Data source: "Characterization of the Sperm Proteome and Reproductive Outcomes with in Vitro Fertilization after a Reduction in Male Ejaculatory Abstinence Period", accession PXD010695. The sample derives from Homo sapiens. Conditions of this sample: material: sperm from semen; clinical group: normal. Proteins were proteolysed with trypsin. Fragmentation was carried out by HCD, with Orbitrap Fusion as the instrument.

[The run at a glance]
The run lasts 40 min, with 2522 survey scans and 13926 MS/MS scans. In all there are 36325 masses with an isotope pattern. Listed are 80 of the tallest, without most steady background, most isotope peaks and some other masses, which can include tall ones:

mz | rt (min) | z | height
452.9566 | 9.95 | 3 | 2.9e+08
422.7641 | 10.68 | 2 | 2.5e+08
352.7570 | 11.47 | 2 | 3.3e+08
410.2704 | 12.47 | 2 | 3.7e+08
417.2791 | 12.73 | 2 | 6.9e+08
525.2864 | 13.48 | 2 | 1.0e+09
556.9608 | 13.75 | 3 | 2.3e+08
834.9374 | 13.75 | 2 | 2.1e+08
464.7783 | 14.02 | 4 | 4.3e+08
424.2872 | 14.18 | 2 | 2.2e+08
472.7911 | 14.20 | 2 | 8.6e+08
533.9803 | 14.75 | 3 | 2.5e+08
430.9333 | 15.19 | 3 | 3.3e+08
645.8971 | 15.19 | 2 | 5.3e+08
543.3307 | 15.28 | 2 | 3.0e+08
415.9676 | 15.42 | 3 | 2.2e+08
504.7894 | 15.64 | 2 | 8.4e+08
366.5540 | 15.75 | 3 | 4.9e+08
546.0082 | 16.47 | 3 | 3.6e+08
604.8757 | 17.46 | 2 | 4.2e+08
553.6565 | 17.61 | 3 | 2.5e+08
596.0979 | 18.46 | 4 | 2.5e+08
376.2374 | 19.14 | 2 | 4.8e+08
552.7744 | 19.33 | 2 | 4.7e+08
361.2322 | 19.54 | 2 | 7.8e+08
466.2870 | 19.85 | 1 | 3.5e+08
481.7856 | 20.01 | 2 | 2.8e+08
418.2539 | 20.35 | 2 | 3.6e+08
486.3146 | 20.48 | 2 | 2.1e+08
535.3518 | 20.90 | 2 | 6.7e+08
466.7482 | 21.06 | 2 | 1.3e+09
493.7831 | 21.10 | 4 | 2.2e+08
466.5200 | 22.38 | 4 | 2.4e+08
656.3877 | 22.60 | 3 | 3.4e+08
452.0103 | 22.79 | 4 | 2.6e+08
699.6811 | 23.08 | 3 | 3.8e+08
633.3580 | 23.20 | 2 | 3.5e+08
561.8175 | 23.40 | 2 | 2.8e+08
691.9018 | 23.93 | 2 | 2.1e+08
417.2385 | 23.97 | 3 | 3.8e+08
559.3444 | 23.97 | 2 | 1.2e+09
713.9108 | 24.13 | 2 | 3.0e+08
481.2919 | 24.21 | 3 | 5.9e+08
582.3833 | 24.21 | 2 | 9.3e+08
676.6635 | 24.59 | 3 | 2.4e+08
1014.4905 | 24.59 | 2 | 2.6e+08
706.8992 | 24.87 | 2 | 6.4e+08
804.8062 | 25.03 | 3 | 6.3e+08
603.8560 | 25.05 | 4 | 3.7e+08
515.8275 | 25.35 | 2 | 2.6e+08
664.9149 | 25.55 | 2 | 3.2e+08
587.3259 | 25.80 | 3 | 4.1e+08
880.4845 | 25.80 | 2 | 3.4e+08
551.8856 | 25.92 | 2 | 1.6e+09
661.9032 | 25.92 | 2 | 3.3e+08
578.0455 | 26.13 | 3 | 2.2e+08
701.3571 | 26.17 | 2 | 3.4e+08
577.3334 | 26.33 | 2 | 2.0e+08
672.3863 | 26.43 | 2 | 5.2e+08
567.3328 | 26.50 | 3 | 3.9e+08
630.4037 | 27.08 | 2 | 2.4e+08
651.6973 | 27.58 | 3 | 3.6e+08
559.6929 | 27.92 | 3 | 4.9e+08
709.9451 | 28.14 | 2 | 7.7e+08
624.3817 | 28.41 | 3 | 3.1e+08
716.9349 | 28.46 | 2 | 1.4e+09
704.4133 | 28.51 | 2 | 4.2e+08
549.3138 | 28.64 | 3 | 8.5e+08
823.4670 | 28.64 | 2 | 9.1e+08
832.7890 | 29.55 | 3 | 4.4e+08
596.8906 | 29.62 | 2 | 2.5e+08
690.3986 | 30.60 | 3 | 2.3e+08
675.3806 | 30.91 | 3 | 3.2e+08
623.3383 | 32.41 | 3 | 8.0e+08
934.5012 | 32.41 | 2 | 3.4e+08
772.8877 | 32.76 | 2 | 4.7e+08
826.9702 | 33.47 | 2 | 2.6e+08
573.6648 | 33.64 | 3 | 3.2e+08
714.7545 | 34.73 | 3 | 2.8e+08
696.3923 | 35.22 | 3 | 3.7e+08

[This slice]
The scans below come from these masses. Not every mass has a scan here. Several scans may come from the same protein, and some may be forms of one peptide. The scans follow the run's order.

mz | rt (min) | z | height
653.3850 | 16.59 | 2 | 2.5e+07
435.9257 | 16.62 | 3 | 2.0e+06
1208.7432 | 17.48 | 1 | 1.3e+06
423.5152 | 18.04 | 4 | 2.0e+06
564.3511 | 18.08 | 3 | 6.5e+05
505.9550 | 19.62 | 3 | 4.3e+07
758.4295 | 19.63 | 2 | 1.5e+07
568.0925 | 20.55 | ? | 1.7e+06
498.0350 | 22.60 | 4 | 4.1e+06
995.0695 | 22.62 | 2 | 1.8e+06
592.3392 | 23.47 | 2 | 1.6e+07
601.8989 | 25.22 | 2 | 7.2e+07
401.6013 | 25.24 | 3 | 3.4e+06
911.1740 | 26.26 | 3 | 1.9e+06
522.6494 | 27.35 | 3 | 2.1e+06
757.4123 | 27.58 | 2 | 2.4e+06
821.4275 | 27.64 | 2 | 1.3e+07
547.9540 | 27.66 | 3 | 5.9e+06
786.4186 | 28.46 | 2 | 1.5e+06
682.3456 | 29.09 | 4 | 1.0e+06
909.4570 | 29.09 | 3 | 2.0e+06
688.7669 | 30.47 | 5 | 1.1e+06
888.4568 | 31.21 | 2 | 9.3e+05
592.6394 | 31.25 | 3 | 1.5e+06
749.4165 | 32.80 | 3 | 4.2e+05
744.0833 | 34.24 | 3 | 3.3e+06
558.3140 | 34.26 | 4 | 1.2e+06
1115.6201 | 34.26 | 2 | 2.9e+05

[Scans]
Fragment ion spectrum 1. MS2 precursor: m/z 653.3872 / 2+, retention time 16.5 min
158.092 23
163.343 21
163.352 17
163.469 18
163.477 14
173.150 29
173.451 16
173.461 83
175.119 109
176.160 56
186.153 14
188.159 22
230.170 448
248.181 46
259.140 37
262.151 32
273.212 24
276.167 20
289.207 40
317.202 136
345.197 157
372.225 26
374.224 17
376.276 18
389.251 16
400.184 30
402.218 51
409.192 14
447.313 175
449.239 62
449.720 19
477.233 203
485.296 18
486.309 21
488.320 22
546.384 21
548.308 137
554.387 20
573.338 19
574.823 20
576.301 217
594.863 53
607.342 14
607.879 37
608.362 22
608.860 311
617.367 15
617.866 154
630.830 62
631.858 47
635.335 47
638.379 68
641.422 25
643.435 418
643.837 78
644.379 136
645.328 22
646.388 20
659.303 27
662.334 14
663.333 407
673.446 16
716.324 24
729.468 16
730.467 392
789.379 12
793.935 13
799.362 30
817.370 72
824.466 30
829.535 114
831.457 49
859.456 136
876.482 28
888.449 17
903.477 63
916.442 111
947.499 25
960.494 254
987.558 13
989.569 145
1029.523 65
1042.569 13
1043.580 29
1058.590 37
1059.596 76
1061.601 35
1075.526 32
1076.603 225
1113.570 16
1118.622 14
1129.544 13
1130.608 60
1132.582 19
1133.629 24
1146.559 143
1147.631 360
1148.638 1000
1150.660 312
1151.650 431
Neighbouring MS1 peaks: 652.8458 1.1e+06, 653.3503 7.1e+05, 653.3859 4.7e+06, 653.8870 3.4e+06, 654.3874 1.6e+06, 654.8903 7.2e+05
Peptide call: [+229.1629]-SC[+57.0215]VSPVK[+229.1629]A
Confidence: secure
Protein: Antileukoproteinase (SLPI, P03973)
Ion assignments: whole tag = 230.170 | a1 = 289.207 | b1 = 317.202 | y2 = 447.313 | a2 = 449.239 | b2 = 477.233 | y3 = 546.384 | a3 = 548.308 | int(PVK[+229.1629]) = 554.387 | b3 = 576.301 | b7^2+ = 608.860 | a4 = 635.335 | int(SPVK[+229.1629]) = 641.422 | y4 = 643.435 | precursor-18^2+ = 644.379 | b4-18 = 645.328 | b4 = 663.333 | y5 = 730.467 | y6 = 829.535 | a6 = 831.457 | b6 = 859.456 | y7 = 989.569

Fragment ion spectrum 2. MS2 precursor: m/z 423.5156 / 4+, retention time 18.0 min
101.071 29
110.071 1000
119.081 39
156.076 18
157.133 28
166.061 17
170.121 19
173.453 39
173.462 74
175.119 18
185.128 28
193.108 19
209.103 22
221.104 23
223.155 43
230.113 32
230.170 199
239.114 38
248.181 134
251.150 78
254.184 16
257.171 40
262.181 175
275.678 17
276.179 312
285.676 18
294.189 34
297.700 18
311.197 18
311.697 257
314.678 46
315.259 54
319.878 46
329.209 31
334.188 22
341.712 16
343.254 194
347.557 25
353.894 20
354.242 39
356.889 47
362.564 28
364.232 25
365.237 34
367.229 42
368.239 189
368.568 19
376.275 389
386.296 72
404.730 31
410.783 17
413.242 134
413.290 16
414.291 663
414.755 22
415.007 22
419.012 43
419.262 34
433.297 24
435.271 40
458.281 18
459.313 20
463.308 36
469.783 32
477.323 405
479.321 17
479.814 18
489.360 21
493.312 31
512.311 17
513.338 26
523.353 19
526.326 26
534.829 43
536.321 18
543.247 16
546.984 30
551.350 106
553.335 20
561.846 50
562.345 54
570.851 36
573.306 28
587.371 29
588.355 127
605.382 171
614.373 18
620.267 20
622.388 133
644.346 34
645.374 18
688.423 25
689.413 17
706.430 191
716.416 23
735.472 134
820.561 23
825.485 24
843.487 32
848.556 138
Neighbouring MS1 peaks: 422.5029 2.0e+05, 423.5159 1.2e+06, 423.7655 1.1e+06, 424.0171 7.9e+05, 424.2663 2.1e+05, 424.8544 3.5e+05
Peptide call: [+229.1629]-LAHALLHTQTK[+229.1629]
Confidence: secure
Protein: Rab3 GTPase-activating protein non-catalytic subunit (RAB3GAP2, Q9H2M9)
Ion assignments: imm(Q) = 101.071 | imm(H) = 110.071 | int(AL-28) = 157.133 | int(AL) = 185.128 | int(AH) = 209.103 | int(HT-18) = 221.104 | int(LH-28) = 223.155 | int(TQ) = 230.113 | whole tag = 230.170 | int(HT) = 239.114 | int(LH) = 251.150 | b3^2+ = 276.179 | y3-18^2+ = 294.189 | b4^2+ = 311.697 | a1 = 315.259 | b7^3+ = 329.209 | b1 = 343.254 | int(LLH) = 364.232 | b5^2+ = 368.239 | y1 = 376.275 | a2 = 386.296 | y5-18^2+ = 413.242 | b2 = 414.291 | precursor-18^4+ = 419.012 | precursor-17^4+ = 419.262 | int(HALL) = 435.271 | y2-18 = 459.313 | y6-18^2+ = 469.783 | y2 = 477.323 | b7^2+ = 493.312 | a3 = 523.353 | y7-18^2+ = 526.326 | b8-18^2+ = 534.829 | b3 = 551.350 | y8-18^2+ = 561.846 | y8-18^2+ M+1 = 562.345 | y8^2+ = 570.851 | y3-18 = 587.371 | y3-17 = 588.355 | y3 = 605.382 | b4 = 622.388 | y4-18 = 688.423 | y4 = 706.430 | b5 = 735.472 | a6 = 820.561 | y5-18 = 825.485 | y5 = 843.487 | b6 = 848.556

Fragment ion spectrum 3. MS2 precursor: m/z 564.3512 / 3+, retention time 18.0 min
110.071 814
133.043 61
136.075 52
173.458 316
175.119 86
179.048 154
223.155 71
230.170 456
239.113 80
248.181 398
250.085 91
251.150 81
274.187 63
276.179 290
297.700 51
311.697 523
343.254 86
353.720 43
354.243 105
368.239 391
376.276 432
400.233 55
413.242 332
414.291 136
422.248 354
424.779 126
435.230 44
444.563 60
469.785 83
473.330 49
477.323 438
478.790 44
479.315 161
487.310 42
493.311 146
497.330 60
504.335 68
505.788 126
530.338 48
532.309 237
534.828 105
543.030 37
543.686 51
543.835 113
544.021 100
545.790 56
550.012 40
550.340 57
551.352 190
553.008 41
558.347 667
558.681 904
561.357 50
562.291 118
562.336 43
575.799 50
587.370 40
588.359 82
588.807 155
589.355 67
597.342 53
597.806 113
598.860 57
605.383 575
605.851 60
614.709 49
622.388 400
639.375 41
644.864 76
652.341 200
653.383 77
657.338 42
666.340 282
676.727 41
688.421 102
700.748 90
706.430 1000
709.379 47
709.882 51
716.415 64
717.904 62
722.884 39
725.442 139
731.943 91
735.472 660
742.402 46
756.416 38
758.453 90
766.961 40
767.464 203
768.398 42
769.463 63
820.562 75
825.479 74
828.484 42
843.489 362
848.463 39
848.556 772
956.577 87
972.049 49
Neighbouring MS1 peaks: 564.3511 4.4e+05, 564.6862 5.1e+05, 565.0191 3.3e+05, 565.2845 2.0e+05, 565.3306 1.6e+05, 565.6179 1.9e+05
Same neutral mass as scan 2, in a different charge state and at about the same time. Recurring here: scan 2's b5^2+, b6, b7^2+, y1, y2, y3, y4 and y5.
Peptide call: [+229.1629]-LAHALLHTQTK[+229.1629]
Confidence: secure
Protein: Rab3 GTPase-activating protein non-catalytic subunit (RAB3GAP2, Q9H2M9)
Ion assignments: imm(H) = 110.071 | int(LH-28) = 223.155 | whole tag = 230.170 | int(HT) = 239.113 | int(LH) = 251.150 | b3^2+ = 276.179 | b4^2+ = 311.697 | b1 = 343.254 | y4^2+ = 353.720 | b5^2+ = 368.239 | y1 = 376.276 | y5-18^2+ = 413.242 | b2 = 414.291 | y5^2+ = 422.248 | b6^2+ = 424.779 | y6-18^2+ = 469.785 | y2 = 477.323 | y6^2+ = 478.790 | b7^2+ = 493.311 | b8-18^2+ = 534.828 | b8^2+ = 543.835 | b3 = 551.352 | precursor-18^3+ = 558.347 | precursor-18^3+ M+1 = 558.681 | y8-17^2+ = 562.336 | y3-18 = 587.370 | y3-17 = 588.359 | b9-18^2+ = 598.860 | y3 = 605.383 | b4 = 622.388 | y9^2+ = 639.375 | y4-18 = 688.421 | y4 = 706.430 | b5 = 735.472 | a6 = 820.562 | y5-18 = 825.479 | y5 = 843.489 | b6 = 848.556 | y6 = 956.577

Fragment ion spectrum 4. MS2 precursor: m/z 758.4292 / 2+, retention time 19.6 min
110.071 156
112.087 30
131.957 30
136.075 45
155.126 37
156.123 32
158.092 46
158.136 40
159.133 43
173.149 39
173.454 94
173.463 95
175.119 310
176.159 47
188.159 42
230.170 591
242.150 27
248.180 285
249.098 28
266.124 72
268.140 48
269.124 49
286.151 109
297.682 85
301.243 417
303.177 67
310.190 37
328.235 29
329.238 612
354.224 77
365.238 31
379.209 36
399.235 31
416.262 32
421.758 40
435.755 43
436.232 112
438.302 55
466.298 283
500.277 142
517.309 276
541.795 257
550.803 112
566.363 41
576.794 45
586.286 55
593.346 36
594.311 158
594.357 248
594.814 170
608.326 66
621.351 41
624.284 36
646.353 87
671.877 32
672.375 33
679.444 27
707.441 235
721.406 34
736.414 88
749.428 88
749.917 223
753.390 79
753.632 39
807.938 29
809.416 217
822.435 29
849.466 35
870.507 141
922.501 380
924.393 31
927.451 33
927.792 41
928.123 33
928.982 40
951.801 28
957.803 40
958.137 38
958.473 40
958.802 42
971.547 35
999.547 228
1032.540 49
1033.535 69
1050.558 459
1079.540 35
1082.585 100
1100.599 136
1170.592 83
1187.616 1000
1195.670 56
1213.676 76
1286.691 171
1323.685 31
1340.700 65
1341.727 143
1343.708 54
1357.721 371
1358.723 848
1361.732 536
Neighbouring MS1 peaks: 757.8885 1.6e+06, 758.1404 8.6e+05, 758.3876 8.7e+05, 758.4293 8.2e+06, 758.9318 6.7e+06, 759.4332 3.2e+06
Peptide call: [+229.1629]-VHQLYETIQR
Confidence: secure
Protein: Dynactin subunit 2 (DCTN2, Q13561)
Ion assignments: imm(H) = 110.071 | imm(R-17) = 112.087 | imm(Y) = 136.075 | y1-17 = 158.092 | y1 = 175.119 | whole tag = 230.170 | int(QL) = 242.150 | int(HQ) = 266.124 | y2-17 = 286.151 | a1 = 301.243 | y2 = 303.177 | b1 = 329.238 | int(HQL) = 379.209 | y3-17 = 399.235 | y3 = 416.262 | b5^2+ = 435.755 | a2 = 438.302 | b2 = 466.298 | b6^2+ = 500.277 | y4 = 517.309 | b7-18^2+ = 541.795 | b7^2+ = 550.803 | a3 = 566.363 | y9^2+ = 594.311 | b3 = 594.357 | y9^2+ M+1 = 594.814 | y5 = 646.353 | a4 = 679.444 | b4 = 707.441 | precursor-18^2+ = 749.428 | precursor-17^2+ = 749.917 | y6 = 809.416 | b5 = 870.507 | y7 = 922.501 | a6 = 971.547 | b6 = 999.547 | y8-18 = 1032.540 | y8-17 = 1033.535 | y8 = 1050.558 | b7-18 = 1082.585 | b7 = 1100.599 | y9-17 = 1170.592 | y9 = 1187.616 | b8-18 = 1195.670 | b8 = 1213.676 | b9 = 1341.727

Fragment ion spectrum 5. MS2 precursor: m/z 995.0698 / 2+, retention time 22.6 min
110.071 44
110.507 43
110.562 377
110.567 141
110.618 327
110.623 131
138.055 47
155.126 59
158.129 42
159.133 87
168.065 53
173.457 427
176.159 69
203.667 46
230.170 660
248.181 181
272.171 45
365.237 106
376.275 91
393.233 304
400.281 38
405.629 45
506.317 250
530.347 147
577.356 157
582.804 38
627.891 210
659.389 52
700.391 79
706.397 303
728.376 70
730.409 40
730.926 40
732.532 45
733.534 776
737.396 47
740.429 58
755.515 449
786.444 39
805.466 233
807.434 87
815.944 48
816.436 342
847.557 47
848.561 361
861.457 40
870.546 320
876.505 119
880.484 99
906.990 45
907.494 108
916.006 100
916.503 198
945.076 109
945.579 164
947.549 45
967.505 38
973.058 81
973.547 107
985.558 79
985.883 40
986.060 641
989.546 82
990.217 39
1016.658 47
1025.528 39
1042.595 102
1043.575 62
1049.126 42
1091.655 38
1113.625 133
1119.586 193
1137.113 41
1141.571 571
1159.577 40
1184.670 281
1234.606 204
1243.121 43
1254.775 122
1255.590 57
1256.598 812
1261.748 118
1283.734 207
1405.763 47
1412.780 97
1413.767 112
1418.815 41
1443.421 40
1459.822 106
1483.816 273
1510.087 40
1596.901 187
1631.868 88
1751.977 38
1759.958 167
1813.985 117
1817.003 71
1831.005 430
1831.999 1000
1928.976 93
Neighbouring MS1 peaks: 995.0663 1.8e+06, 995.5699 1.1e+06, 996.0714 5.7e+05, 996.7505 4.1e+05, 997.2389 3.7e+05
Peptide call: [+229.1629]-YLAEVAAGDDK[+229.1629]K[+229.1629] + a sodium ion in place of a proton (+21.982 Da) (site open)
Confidence: probable
Protein: 14-3-3 protein zeta/delta (YWHAZ, P63104)
Ion assignments: whole tag = 230.170 | a1 = 365.237 | y1 = 376.275 | b1 = 393.233 | b2 = 506.317 | b3 = 577.356 | b4 = 706.397 | y2 = 733.534 | b5 = 805.466 | b11^2+ = 807.434 | y3 = 848.561 | b6 = 876.505 | b7 = 947.549 | precursor-18^2+ = 986.060 | y5 = 1042.595 | y6 = 1113.625 | b9 = 1141.571 | y7 = 1184.670 | b10 = 1256.598 | y8 = 1283.734 | y9 = 1412.780 | y10 = 1483.816 | y11 = 1596.901

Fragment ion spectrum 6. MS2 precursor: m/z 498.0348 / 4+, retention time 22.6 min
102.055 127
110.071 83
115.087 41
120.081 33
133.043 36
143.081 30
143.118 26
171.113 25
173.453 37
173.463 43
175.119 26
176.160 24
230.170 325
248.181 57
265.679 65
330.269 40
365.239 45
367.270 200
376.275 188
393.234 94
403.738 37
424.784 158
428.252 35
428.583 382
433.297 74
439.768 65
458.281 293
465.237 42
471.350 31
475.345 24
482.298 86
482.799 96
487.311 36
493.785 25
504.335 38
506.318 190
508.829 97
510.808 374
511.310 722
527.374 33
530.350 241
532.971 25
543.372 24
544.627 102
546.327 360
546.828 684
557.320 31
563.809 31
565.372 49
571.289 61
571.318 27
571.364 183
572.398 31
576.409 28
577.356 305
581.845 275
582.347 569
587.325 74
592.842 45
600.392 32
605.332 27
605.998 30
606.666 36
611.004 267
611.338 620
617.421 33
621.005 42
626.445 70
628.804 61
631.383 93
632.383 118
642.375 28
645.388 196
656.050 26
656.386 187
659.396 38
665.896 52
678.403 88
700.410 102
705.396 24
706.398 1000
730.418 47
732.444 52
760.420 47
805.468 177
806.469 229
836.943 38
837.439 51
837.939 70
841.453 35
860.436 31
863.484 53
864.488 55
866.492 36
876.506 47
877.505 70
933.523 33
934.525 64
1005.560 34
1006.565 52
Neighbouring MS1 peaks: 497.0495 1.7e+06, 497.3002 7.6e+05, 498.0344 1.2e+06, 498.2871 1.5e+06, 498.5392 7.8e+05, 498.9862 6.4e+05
The same neutral mass and time as scan 5, whose b2, b3, b4, b5 and b6 are here too. So it is probably the same peptide, although on its own this scan gives no match.
Peptide call: no peptide assigned

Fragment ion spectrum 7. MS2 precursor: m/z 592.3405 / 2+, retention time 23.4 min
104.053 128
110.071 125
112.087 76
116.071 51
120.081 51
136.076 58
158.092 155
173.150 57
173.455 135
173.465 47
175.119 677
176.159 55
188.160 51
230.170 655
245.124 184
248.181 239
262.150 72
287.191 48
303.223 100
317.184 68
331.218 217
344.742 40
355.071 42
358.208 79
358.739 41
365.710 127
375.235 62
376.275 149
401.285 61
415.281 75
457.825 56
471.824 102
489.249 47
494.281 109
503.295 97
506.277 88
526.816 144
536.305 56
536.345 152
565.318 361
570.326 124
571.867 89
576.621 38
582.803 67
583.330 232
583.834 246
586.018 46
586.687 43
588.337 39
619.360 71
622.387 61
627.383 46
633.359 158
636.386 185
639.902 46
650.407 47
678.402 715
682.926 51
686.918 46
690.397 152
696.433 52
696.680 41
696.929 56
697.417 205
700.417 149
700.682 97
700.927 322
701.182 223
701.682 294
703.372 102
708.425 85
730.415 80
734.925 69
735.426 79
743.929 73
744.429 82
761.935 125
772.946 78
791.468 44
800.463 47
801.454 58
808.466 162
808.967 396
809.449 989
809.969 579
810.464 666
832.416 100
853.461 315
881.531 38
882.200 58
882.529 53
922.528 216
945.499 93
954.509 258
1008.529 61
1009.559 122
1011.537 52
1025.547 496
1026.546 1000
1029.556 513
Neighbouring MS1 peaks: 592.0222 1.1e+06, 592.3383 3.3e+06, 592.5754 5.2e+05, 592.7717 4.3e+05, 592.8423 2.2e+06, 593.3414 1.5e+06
Peptide call: [+229.1629]-TYAIMISR
Confidence: secure
Protein: Secernin-1 (SCRN1, Q12765)
Ion assignments: imm(M) = 104.053 | imm(R-17) = 112.087 | imm(Y) = 136.076 | y1-17 = 158.092 | y1 = 175.119 | whole tag = 230.170 | y2-17 = 245.124 | y2 = 262.150 | a1 = 303.223 | b1 = 331.218 | y3-17 = 358.208 | y3 = 375.235 | y4-17 = 489.249 | b2 = 494.281 | y4 = 506.277 | b3 = 565.318 | precursor-18^2+ = 583.330 | precursor-18^2+ M+1 = 583.834 | y5 = 619.360 | a4 = 650.407 | b4 = 678.402 | y6 = 690.397 | b5 = 809.449 | y7 = 853.461 | b6 = 922.528 | b7 = 1009.559

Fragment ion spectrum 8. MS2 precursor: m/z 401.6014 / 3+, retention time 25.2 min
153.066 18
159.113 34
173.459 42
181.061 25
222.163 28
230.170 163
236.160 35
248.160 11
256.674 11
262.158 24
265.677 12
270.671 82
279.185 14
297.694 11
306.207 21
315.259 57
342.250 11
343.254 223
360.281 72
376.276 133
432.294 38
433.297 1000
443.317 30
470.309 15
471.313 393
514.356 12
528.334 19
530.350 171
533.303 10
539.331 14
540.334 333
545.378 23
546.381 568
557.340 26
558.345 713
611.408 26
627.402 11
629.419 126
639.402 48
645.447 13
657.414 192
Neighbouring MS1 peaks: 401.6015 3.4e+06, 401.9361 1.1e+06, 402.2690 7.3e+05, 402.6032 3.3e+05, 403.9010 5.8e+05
Peptide call: [+229.1629]-LQSVLGK[+229.1629]
Confidence: secure
Protein: Dynactin subunit 2 (DCTN2, Q13561)
Ion assignments: whole tag = 230.170 | a1 = 315.259 | b1 = 343.254 | y1 = 376.276 | y2 = 433.297 | a2 = 443.317 | b2 = 471.313 | a3 = 530.350 | b3-18 = 540.334 | y3 = 546.381 | b3 = 558.345 | a4 = 629.419 | b4-18 = 639.402 | y4 = 645.447 | b4 = 657.414

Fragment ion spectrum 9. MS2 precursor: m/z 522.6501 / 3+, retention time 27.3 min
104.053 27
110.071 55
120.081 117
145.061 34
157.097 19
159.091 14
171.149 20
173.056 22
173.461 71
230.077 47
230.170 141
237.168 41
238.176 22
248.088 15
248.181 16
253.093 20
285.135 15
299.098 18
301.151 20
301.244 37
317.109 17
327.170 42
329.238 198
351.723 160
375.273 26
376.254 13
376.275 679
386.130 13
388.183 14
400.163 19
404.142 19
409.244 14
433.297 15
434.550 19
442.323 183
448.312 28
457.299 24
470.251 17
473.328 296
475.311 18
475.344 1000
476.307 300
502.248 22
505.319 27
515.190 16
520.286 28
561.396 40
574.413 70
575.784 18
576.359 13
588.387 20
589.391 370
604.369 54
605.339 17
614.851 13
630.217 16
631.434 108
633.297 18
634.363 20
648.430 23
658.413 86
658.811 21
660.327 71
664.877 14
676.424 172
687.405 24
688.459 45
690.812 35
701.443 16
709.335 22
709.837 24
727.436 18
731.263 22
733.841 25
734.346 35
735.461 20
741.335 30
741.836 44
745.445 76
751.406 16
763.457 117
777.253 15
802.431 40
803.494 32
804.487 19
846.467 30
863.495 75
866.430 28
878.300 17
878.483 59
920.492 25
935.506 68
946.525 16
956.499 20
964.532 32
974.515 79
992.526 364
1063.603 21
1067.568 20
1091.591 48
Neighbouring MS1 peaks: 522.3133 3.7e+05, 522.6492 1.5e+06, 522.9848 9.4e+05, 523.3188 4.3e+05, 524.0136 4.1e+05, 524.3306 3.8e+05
Peptide call: [+229.1629]-VLFSSN[+0.9840]GGVVK[+229.1629]
Confidence: secure
Protein: Polypyrimidine tract-binding protein 1 (PTBP1, P26599)
Ion assignments: imm(F) = 120.081 | int(N[+0.9840]G-28) = 145.061 | int(GV) = 157.097 | int(N[+0.9840]G) = 173.056 | int(N[+0.9840]GG) = 230.077 | whole tag = 230.170 | y2^2+ = 238.176 | a1 = 301.244 | int(SN[+0.9840]GG) = 317.109 | b1 = 329.238 | y1 = 376.275 | b2 = 442.323 | y2 = 475.344 | a3 = 561.396 | y3 = 574.413 | b3 = 589.391 | y4 = 631.434 | a4 = 648.430 | b4-18 = 658.413 | b4 = 676.424 | y5 = 688.459 | a5 = 735.461 | b5-18 = 745.445 | b5 = 763.457 | b6 = 878.483 | b7 = 935.506 | a8 = 964.532 | b8-18 = 974.515 | b8 = 992.526 | a9 = 1063.603 | b9 = 1091.591

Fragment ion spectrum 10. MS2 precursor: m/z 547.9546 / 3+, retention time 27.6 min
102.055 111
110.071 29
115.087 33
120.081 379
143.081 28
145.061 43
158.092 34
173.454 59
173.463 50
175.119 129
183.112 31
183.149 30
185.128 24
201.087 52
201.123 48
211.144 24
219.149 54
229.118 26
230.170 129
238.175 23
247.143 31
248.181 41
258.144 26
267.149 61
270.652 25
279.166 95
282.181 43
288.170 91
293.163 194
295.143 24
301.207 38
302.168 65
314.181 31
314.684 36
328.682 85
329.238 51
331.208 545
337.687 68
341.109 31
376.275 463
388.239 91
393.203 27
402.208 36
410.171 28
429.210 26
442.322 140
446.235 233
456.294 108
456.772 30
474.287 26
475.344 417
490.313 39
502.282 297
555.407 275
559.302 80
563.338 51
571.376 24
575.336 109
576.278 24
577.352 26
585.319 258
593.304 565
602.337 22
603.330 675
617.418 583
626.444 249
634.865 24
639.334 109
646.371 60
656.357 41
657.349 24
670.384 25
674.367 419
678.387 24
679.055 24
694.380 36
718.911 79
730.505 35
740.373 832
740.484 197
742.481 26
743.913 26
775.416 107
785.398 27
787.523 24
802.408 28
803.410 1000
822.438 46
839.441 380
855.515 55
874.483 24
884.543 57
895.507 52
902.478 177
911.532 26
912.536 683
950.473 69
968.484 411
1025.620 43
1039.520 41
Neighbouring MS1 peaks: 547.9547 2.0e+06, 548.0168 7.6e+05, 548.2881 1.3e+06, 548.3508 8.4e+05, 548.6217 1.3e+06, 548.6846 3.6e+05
Peptide call: [+229.1629]-ASNTAEVFFDGVR
Confidence: secure
Protein: Very long-chain specific acyl-CoA dehydrogenase, mitochondrial (ACADVL, P49748)
Ion assignments: imm(E) = 102.055 | imm(F) = 120.081 | y1-17 = 158.092 | y1 = 175.119 | int(AE) = 201.087 | int(EV-28) = 201.123 | int(VF-28) = 219.149 | int(EV) = 229.118 | whole tag = 230.170 | int(VF) = 247.143 | int(FF-28) = 267.149 | int(FF) = 295.143 | b1 = 301.207 | y3-17 = 314.181 | y3 = 331.208 | b2 = 388.239 | int(FFD) = 410.171 | y4-17 = 429.210 | y4 = 446.235 | a3 = 474.287 | b3 = 502.282 | a4 = 575.336 | y5-17 = 576.278 | b4-18 = 585.319 | y5 = 593.304 | b4 = 603.330 | a5 = 646.371 | b5-18 = 656.357 | b5 = 674.367 | y6 = 740.373 | a6 = 775.416 | b6-18 = 785.398 | b6 = 803.410 | y7 = 839.441 | a7 = 874.483 | b7 = 902.478 | y8-18 = 950.473 | y8 = 968.484 | y9 = 1039.520

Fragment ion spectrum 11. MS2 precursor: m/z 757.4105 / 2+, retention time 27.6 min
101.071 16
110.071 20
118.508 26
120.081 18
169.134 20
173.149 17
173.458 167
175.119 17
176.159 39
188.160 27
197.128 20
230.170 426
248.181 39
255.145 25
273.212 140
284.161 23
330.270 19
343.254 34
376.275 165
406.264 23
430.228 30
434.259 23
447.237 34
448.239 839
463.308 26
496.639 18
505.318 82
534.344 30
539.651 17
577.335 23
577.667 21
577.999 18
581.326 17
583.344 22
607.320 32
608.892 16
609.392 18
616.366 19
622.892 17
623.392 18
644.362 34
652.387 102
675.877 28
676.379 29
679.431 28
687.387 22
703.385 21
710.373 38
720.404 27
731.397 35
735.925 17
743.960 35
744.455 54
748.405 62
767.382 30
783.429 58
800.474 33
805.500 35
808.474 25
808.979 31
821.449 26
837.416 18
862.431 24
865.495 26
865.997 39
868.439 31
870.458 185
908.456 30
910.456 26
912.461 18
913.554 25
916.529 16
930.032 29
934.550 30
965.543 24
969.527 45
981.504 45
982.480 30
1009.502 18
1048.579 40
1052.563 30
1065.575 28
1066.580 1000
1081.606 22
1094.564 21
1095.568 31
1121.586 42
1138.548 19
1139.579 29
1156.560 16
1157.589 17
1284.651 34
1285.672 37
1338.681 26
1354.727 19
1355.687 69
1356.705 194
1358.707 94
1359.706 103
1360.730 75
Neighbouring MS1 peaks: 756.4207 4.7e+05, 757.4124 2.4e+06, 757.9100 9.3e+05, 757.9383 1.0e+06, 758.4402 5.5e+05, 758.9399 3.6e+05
Peptide call: not identified
Some peaks fit a peptide that may have been co-isolated: [+229.1629]-GFFEGTIASK[+229.1629], charge 2, m/z 757.94; its peaks: y1 = 376.275 | b2 = 434.259 | y2 = 463.308 | y3 = 534.344 | b3 = 581.326 | b4 = 710.373 | y6 = 805.500 | b6 = 868.439 | b8 = 1052.563 | y8 = 1081.606

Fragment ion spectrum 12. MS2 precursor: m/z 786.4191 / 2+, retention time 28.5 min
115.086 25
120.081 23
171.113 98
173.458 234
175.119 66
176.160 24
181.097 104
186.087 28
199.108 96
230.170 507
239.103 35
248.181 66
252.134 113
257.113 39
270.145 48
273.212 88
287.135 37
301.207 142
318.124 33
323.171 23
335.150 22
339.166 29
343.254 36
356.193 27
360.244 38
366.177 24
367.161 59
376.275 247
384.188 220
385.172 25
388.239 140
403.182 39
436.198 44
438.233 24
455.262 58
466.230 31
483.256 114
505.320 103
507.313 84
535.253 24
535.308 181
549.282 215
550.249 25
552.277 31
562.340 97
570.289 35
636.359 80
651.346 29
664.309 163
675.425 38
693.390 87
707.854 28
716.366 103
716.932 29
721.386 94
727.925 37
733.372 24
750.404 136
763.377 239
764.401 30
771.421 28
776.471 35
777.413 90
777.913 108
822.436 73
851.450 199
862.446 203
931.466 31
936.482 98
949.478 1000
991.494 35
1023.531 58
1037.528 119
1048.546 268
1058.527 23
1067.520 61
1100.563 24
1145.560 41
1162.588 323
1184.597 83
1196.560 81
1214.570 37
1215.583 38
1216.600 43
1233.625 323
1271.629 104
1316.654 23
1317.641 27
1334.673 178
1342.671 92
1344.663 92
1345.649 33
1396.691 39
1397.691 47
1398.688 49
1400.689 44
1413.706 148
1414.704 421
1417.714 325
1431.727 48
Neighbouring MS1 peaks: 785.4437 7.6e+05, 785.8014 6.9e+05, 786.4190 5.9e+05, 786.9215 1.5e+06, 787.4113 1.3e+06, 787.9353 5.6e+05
Peptide call: [+229.1629]-ASFWTNMEK[+229.1629]
Confidence: secure
Protein: Conserved oligomeric Golgi complex subunit 5 (COG5, Q9UP83)
Ion assignments: imm(F) = 120.081 | whole tag = 230.170 | a1 = 273.212 | b1 = 301.207 | a2 = 360.244 | y1 = 376.275 | b2 = 388.239 | y2 = 505.320 | a3 = 507.313 | b3 = 535.308 | y3 = 636.359 | a4 = 693.390 | b4 = 721.386 | y4-17 = 733.372 | y4 = 750.404 | precursor-18^2+ = 777.413 | precursor-18^2+ M+1 = 777.913 | b5 = 822.436 | y5 = 851.450 | b6 = 936.482 | y6 = 1037.528 | b7 = 1067.520 | y7 = 1184.597 | b8 = 1196.560 | y8 = 1271.629

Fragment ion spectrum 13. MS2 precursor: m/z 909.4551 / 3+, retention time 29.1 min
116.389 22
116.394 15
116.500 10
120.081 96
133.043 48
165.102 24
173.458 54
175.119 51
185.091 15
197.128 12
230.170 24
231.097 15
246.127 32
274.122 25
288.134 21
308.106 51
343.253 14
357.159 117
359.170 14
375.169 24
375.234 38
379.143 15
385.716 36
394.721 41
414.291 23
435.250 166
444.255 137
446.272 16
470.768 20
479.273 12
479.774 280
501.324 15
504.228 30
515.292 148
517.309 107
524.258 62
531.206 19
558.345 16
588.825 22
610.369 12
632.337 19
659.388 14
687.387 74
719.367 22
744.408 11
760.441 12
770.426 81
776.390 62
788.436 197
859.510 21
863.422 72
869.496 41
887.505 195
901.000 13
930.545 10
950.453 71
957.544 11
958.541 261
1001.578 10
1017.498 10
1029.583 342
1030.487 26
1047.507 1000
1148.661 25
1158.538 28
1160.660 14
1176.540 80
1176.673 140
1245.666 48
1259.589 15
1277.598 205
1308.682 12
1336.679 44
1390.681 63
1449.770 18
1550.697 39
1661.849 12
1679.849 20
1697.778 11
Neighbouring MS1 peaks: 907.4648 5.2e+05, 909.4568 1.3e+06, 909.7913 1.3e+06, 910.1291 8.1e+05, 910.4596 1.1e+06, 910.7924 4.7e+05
Peptide call: [+229.1629]-LASGETVAAFC[+57.0215]LTEPSSGSDAASIR
Confidence: secure
Protein: Very long-chain specific acyl-CoA dehydrogenase, mitochondrial (ACADVL, P49748)
Ion assignments: imm(F) = 120.081 | imm(C(cam)) = 133.043 | y1 = 175.119 | int(PS) = 185.091 | whole tag = 230.170 | int(ET) = 231.097 | int(C[+57.0215]L-28) = 246.127 | int(C[+57.0215]L) = 274.122 | int(FC[+57.0215]) = 308.106 | b1 = 343.253 | int(C[+57.0215]LT-18) = 357.159 | int(C[+57.0215]LT) = 375.169 | y3 = 375.234 | int(AFC[+57.0215]) = 379.143 | b2 = 414.291 | y4 = 446.272 | b3 = 501.324 | y5 = 517.309 | y11^2+ = 524.258 | int(PSSGSD) = 531.206 | b4 = 558.345 | y6 = 632.337 | a5 = 659.388 | b5 = 687.387 | y7 = 719.367 | a6 = 760.441 | b6-18 = 770.426 | y8 = 776.390 | b6 = 788.436 | a7 = 859.510 | y9 = 863.422 | b7-18 = 869.496 | b7 = 887.505 | a8 = 930.545 | y10 = 950.453 | b8 = 958.541 | a9 = 1001.578 | b9 = 1029.583 | y11-17 = 1030.487 | y11 = 1047.507 | y12-18 = 1158.538 | y12 = 1176.540 | y13-18 = 1259.589 | y13 = 1277.598 | a11 = 1308.682 | b11 = 1336.679 | y14 = 1390.681 | b12 = 1449.770 | b14-18 = 1661.849 | b14 = 1679.849 | y16 = 1697.778

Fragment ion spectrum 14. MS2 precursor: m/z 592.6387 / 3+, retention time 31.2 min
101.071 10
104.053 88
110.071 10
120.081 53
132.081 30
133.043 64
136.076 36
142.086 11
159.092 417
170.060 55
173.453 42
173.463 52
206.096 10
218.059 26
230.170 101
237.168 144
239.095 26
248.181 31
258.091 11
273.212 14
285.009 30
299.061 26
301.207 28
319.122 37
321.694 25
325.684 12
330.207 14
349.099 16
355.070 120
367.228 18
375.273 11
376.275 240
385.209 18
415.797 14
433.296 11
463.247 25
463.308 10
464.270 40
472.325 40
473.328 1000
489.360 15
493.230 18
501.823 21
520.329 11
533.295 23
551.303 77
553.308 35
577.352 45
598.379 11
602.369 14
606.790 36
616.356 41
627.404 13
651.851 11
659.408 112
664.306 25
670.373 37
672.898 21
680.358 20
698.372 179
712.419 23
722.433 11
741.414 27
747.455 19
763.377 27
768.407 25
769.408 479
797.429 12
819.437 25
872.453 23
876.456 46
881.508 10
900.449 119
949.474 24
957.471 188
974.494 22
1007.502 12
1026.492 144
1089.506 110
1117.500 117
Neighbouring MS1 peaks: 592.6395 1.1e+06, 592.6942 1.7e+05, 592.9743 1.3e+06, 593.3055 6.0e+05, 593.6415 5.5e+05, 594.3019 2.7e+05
Peptide call: [+229.1629]-AYSFAMGC[+57.0215]WPK[+229.1629]
Confidence: secure
Protein: ERI1 exoribonuclease 3 (ERI3, O43414)
Ion assignments: imm(M) = 104.053 | imm(F) = 120.081 | imm(C(cam)) = 133.043 | imm(Y) = 136.076 | imm(W) = 159.092 | int(GC[+57.0215]) = 218.059 | whole tag = 230.170 | y2^2+ = 237.168 | a1 = 273.212 | b1 = 301.207 | y3-17^2+ = 321.694 | y3^2+ = 330.207 | int(MGC[+57.0215]) = 349.099 | y1 = 376.275 | b2 = 464.270 | y2 = 473.328 | b3-18 = 533.295 | b3 = 551.303 | y3 = 659.408 | a4 = 670.373 | b4-18 = 680.358 | b4 = 698.372 | a5 = 741.414 | b5 = 769.408 | y4 = 819.437 | a6 = 872.453 | y5 = 876.456 | b6 = 900.449 | b7 = 957.471 | y6 = 1007.502 | a8 = 1089.506 | b8 = 1117.500

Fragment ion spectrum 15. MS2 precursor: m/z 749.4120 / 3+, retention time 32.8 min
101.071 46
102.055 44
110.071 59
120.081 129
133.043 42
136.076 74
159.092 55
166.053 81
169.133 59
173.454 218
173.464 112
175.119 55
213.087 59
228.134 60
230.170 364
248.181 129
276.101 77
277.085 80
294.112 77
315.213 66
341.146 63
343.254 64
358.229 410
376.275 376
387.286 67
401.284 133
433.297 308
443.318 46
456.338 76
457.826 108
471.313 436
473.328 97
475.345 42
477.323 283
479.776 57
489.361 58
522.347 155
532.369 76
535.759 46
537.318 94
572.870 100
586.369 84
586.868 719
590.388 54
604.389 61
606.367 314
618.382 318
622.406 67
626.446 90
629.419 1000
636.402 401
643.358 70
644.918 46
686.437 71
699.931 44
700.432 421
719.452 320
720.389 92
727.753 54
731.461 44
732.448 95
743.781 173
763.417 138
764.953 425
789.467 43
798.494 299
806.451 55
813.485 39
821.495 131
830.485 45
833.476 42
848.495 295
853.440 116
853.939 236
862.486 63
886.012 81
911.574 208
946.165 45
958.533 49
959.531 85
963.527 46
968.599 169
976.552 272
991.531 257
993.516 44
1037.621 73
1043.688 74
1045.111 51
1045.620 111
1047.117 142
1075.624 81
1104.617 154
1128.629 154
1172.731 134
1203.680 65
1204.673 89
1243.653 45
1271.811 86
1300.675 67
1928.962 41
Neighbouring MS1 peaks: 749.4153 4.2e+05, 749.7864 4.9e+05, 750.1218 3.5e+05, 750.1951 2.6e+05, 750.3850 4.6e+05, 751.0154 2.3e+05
Peptide call: [+229.1629]-ILGLGDLGC[+57.0215]N[+0.9840]GM[+15.9949]GIPVGK[+229.1629]
Confidence: secure
Protein: NADP-dependent malic enzyme (ME1, P48163)
Ion assignments: imm(C(cam)) = 133.043 | int(GLG) = 228.134 | whole tag = 230.170 | y4^2+ = 315.213 | b1 = 343.254 | y1 = 376.275 | y2 = 433.297 | b2 = 456.338 | y3 = 532.369 | b4 = 626.446 | y4 = 629.419 | b6 = 798.494 | b7 = 911.574 | b8 = 968.599 | b9 = 1128.629 | b10 = 1243.653 | b11 = 1300.675

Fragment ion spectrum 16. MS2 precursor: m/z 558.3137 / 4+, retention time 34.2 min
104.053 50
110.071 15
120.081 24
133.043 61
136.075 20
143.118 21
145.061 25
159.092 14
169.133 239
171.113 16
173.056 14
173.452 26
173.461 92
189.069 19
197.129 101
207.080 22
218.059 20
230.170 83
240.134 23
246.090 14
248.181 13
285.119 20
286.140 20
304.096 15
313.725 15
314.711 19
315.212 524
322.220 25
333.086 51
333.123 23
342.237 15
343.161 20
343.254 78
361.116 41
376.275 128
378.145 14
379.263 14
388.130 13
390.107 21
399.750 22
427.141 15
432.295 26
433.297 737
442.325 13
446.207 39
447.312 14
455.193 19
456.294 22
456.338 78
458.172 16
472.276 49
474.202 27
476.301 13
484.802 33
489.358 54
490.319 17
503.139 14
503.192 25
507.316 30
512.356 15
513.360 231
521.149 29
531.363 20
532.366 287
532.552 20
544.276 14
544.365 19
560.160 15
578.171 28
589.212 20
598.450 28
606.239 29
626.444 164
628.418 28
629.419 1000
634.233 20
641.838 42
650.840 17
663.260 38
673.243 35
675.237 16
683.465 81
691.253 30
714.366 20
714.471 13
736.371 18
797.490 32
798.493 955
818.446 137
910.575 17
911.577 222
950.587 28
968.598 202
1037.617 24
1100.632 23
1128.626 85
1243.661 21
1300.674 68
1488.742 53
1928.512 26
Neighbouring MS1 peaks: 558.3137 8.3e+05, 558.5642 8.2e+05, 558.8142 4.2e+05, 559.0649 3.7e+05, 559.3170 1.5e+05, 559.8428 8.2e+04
Against scan 15, the neutral mass is about 15.99 Da lighter. The peaks in common include scan 15's b9, b10, b11, y1, y2, y3, y4 and y4^2+.
Peptide call: [+229.1629]-ILGLGDLGC[+57.0215]N[+0.9840]GMGIPVGK[+229.1629]
Confidence: secure
Protein: NADP-dependent malic enzyme (ME1, P48163)
Ion assignments: imm(M) = 104.053 | imm(C(cam)) = 133.043 | int(LG-28) = 143.118 | int(GD-28) = 145.061 | int(PV-28) = 169.133 | int(LG) = 171.113 | int(GD) = 173.056 | int(GM) = 189.069 | int(PV) = 197.129 | int(GC[+57.0215]) = 218.059 | whole tag = 230.170 | int(GMG) = 246.090 | int(LGD) = 286.140 | int(N[+0.9840]GM) = 304.096 | y4^2+ = 315.212 | int(GC[+57.0215]N[+0.9840]) = 333.086 | int(GLGD) = 343.161 | b1 = 343.254 | int(N[+0.9840]GMG) = 361.116 | y1 = 376.275 | int(GC[+57.0215]N[+0.9840]G) = 390.107 | y2 = 433.297 | b2 = 456.338 | b3 = 513.360 | y3 = 532.366 | a4 = 598.450 | b4 = 626.444 | y4 = 629.419 | b5 = 683.465 | b6 = 798.493 | b7 = 911.577 | b8-18 = 950.587 | b8 = 968.598 | a9 = 1100.632 | b9 = 1128.626 | b10 = 1243.661 | b11 = 1300.674 | b13 = 1488.742

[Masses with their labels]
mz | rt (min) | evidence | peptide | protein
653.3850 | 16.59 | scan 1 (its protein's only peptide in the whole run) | [+229.1629]-SC[+57.0215]VSPVK[+229.1629]A | SLPI (rests on one peptide)
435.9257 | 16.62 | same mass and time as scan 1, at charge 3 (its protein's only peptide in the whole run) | [+229.1629]-SC[+57.0215]VSPVK[+229.1629]A | SLPI (rests on one peptide)
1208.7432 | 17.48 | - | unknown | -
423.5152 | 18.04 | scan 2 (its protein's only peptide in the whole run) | [+229.1629]-LAHALLHTQTK[+229.1629] | RAB3GAP2 (rests on one peptide)
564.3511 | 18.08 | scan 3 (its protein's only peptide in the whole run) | [+229.1629]-LAHALLHTQTK[+229.1629] | RAB3GAP2 (rests on one peptide)
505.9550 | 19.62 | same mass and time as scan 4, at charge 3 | [+229.1629]-VHQLYETIQR | DCTN2
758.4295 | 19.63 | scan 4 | [+229.1629]-VHQLYETIQR | DCTN2
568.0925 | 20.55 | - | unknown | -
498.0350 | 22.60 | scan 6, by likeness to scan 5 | [+229.1629]-YLAEVAAGDDK[+229.1629]K[+229.1629], carrying a sodium ion in place of a proton (+21.982 Da) at an undetermined site | YWHAZ
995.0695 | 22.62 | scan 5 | [+229.1629]-YLAEVAAGDDK[+229.1629]K[+229.1629] with a sodium ion in place of a proton (+21.982 Da) (unlocalised) | YWHAZ
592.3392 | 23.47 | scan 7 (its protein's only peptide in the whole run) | [+229.1629]-TYAIMISR | SCRN1 (rests on one peptide)
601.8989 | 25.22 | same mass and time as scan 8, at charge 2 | [+229.1629]-LQSVLGK[+229.1629] | DCTN2
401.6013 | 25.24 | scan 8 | [+229.1629]-LQSVLGK[+229.1629] | DCTN2
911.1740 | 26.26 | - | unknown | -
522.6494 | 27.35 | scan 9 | [+229.1629]-VLFSSN[+0.9840]GGVVK[+229.1629] | PTBP1
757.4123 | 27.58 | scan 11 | unknown | -
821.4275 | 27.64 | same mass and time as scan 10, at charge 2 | [+229.1629]-ASNTAEVFFDGVR | ACADVL
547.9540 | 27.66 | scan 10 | [+229.1629]-ASNTAEVFFDGVR | ACADVL
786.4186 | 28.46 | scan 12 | [+229.1629]-ASFWTNMEK[+229.1629] | COG5
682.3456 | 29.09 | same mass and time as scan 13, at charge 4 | [+229.1629]-LASGETVAAFC[+57.0215]LTEPSSGSDAASIR | ACADVL
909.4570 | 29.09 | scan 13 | [+229.1629]-LASGETVAAFC[+57.0215]LTEPSSGSDAASIR | ACADVL
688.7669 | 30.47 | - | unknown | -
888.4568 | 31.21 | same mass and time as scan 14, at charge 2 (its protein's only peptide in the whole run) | [+229.1629]-AYSFAMGC[+57.0215]WPK[+229.1629] | ERI3 (rests on one peptide)
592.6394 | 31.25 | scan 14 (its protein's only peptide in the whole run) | [+229.1629]-AYSFAMGC[+57.0215]WPK[+229.1629] | ERI3 (rests on one peptide)
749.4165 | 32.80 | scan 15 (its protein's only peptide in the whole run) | [+229.1629]-ILGLGDLGC[+57.0215]N[+0.9840]GM[+15.9949]GIPVGK[+229.1629] | ME1 (rests on one peptide)
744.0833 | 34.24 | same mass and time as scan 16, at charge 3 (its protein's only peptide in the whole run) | [+229.1629]-ILGLGDLGC[+57.0215]N[+0.9840]GMGIPVGK[+229.1629] | ME1 (rests on one peptide)
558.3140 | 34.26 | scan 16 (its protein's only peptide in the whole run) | [+229.1629]-ILGLGDLGC[+57.0215]N[+0.9840]GMGIPVGK[+229.1629] | ME1 (rests on one peptide)
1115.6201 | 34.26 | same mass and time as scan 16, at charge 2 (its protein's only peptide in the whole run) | [+229.1629]-ILGLGDLGC[+57.0215]N[+0.9840]GMGIPVGK[+229.1629] | ME1 (rests on one peptide)

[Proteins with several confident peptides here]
- Scans 4 and 8: 2 peptides of Dynactin subunit 2 (DCTN2, Q13561). These scans cover residues 283-289 and 309-318 of its 401 residues.
- Scans 10 and 13: 2 peptides of Very long-chain specific acyl-CoA dehydrogenase, mitochondrial (ACADVL, P49748). These scans cover residues 205-229 and 304-316 of its 655 residues.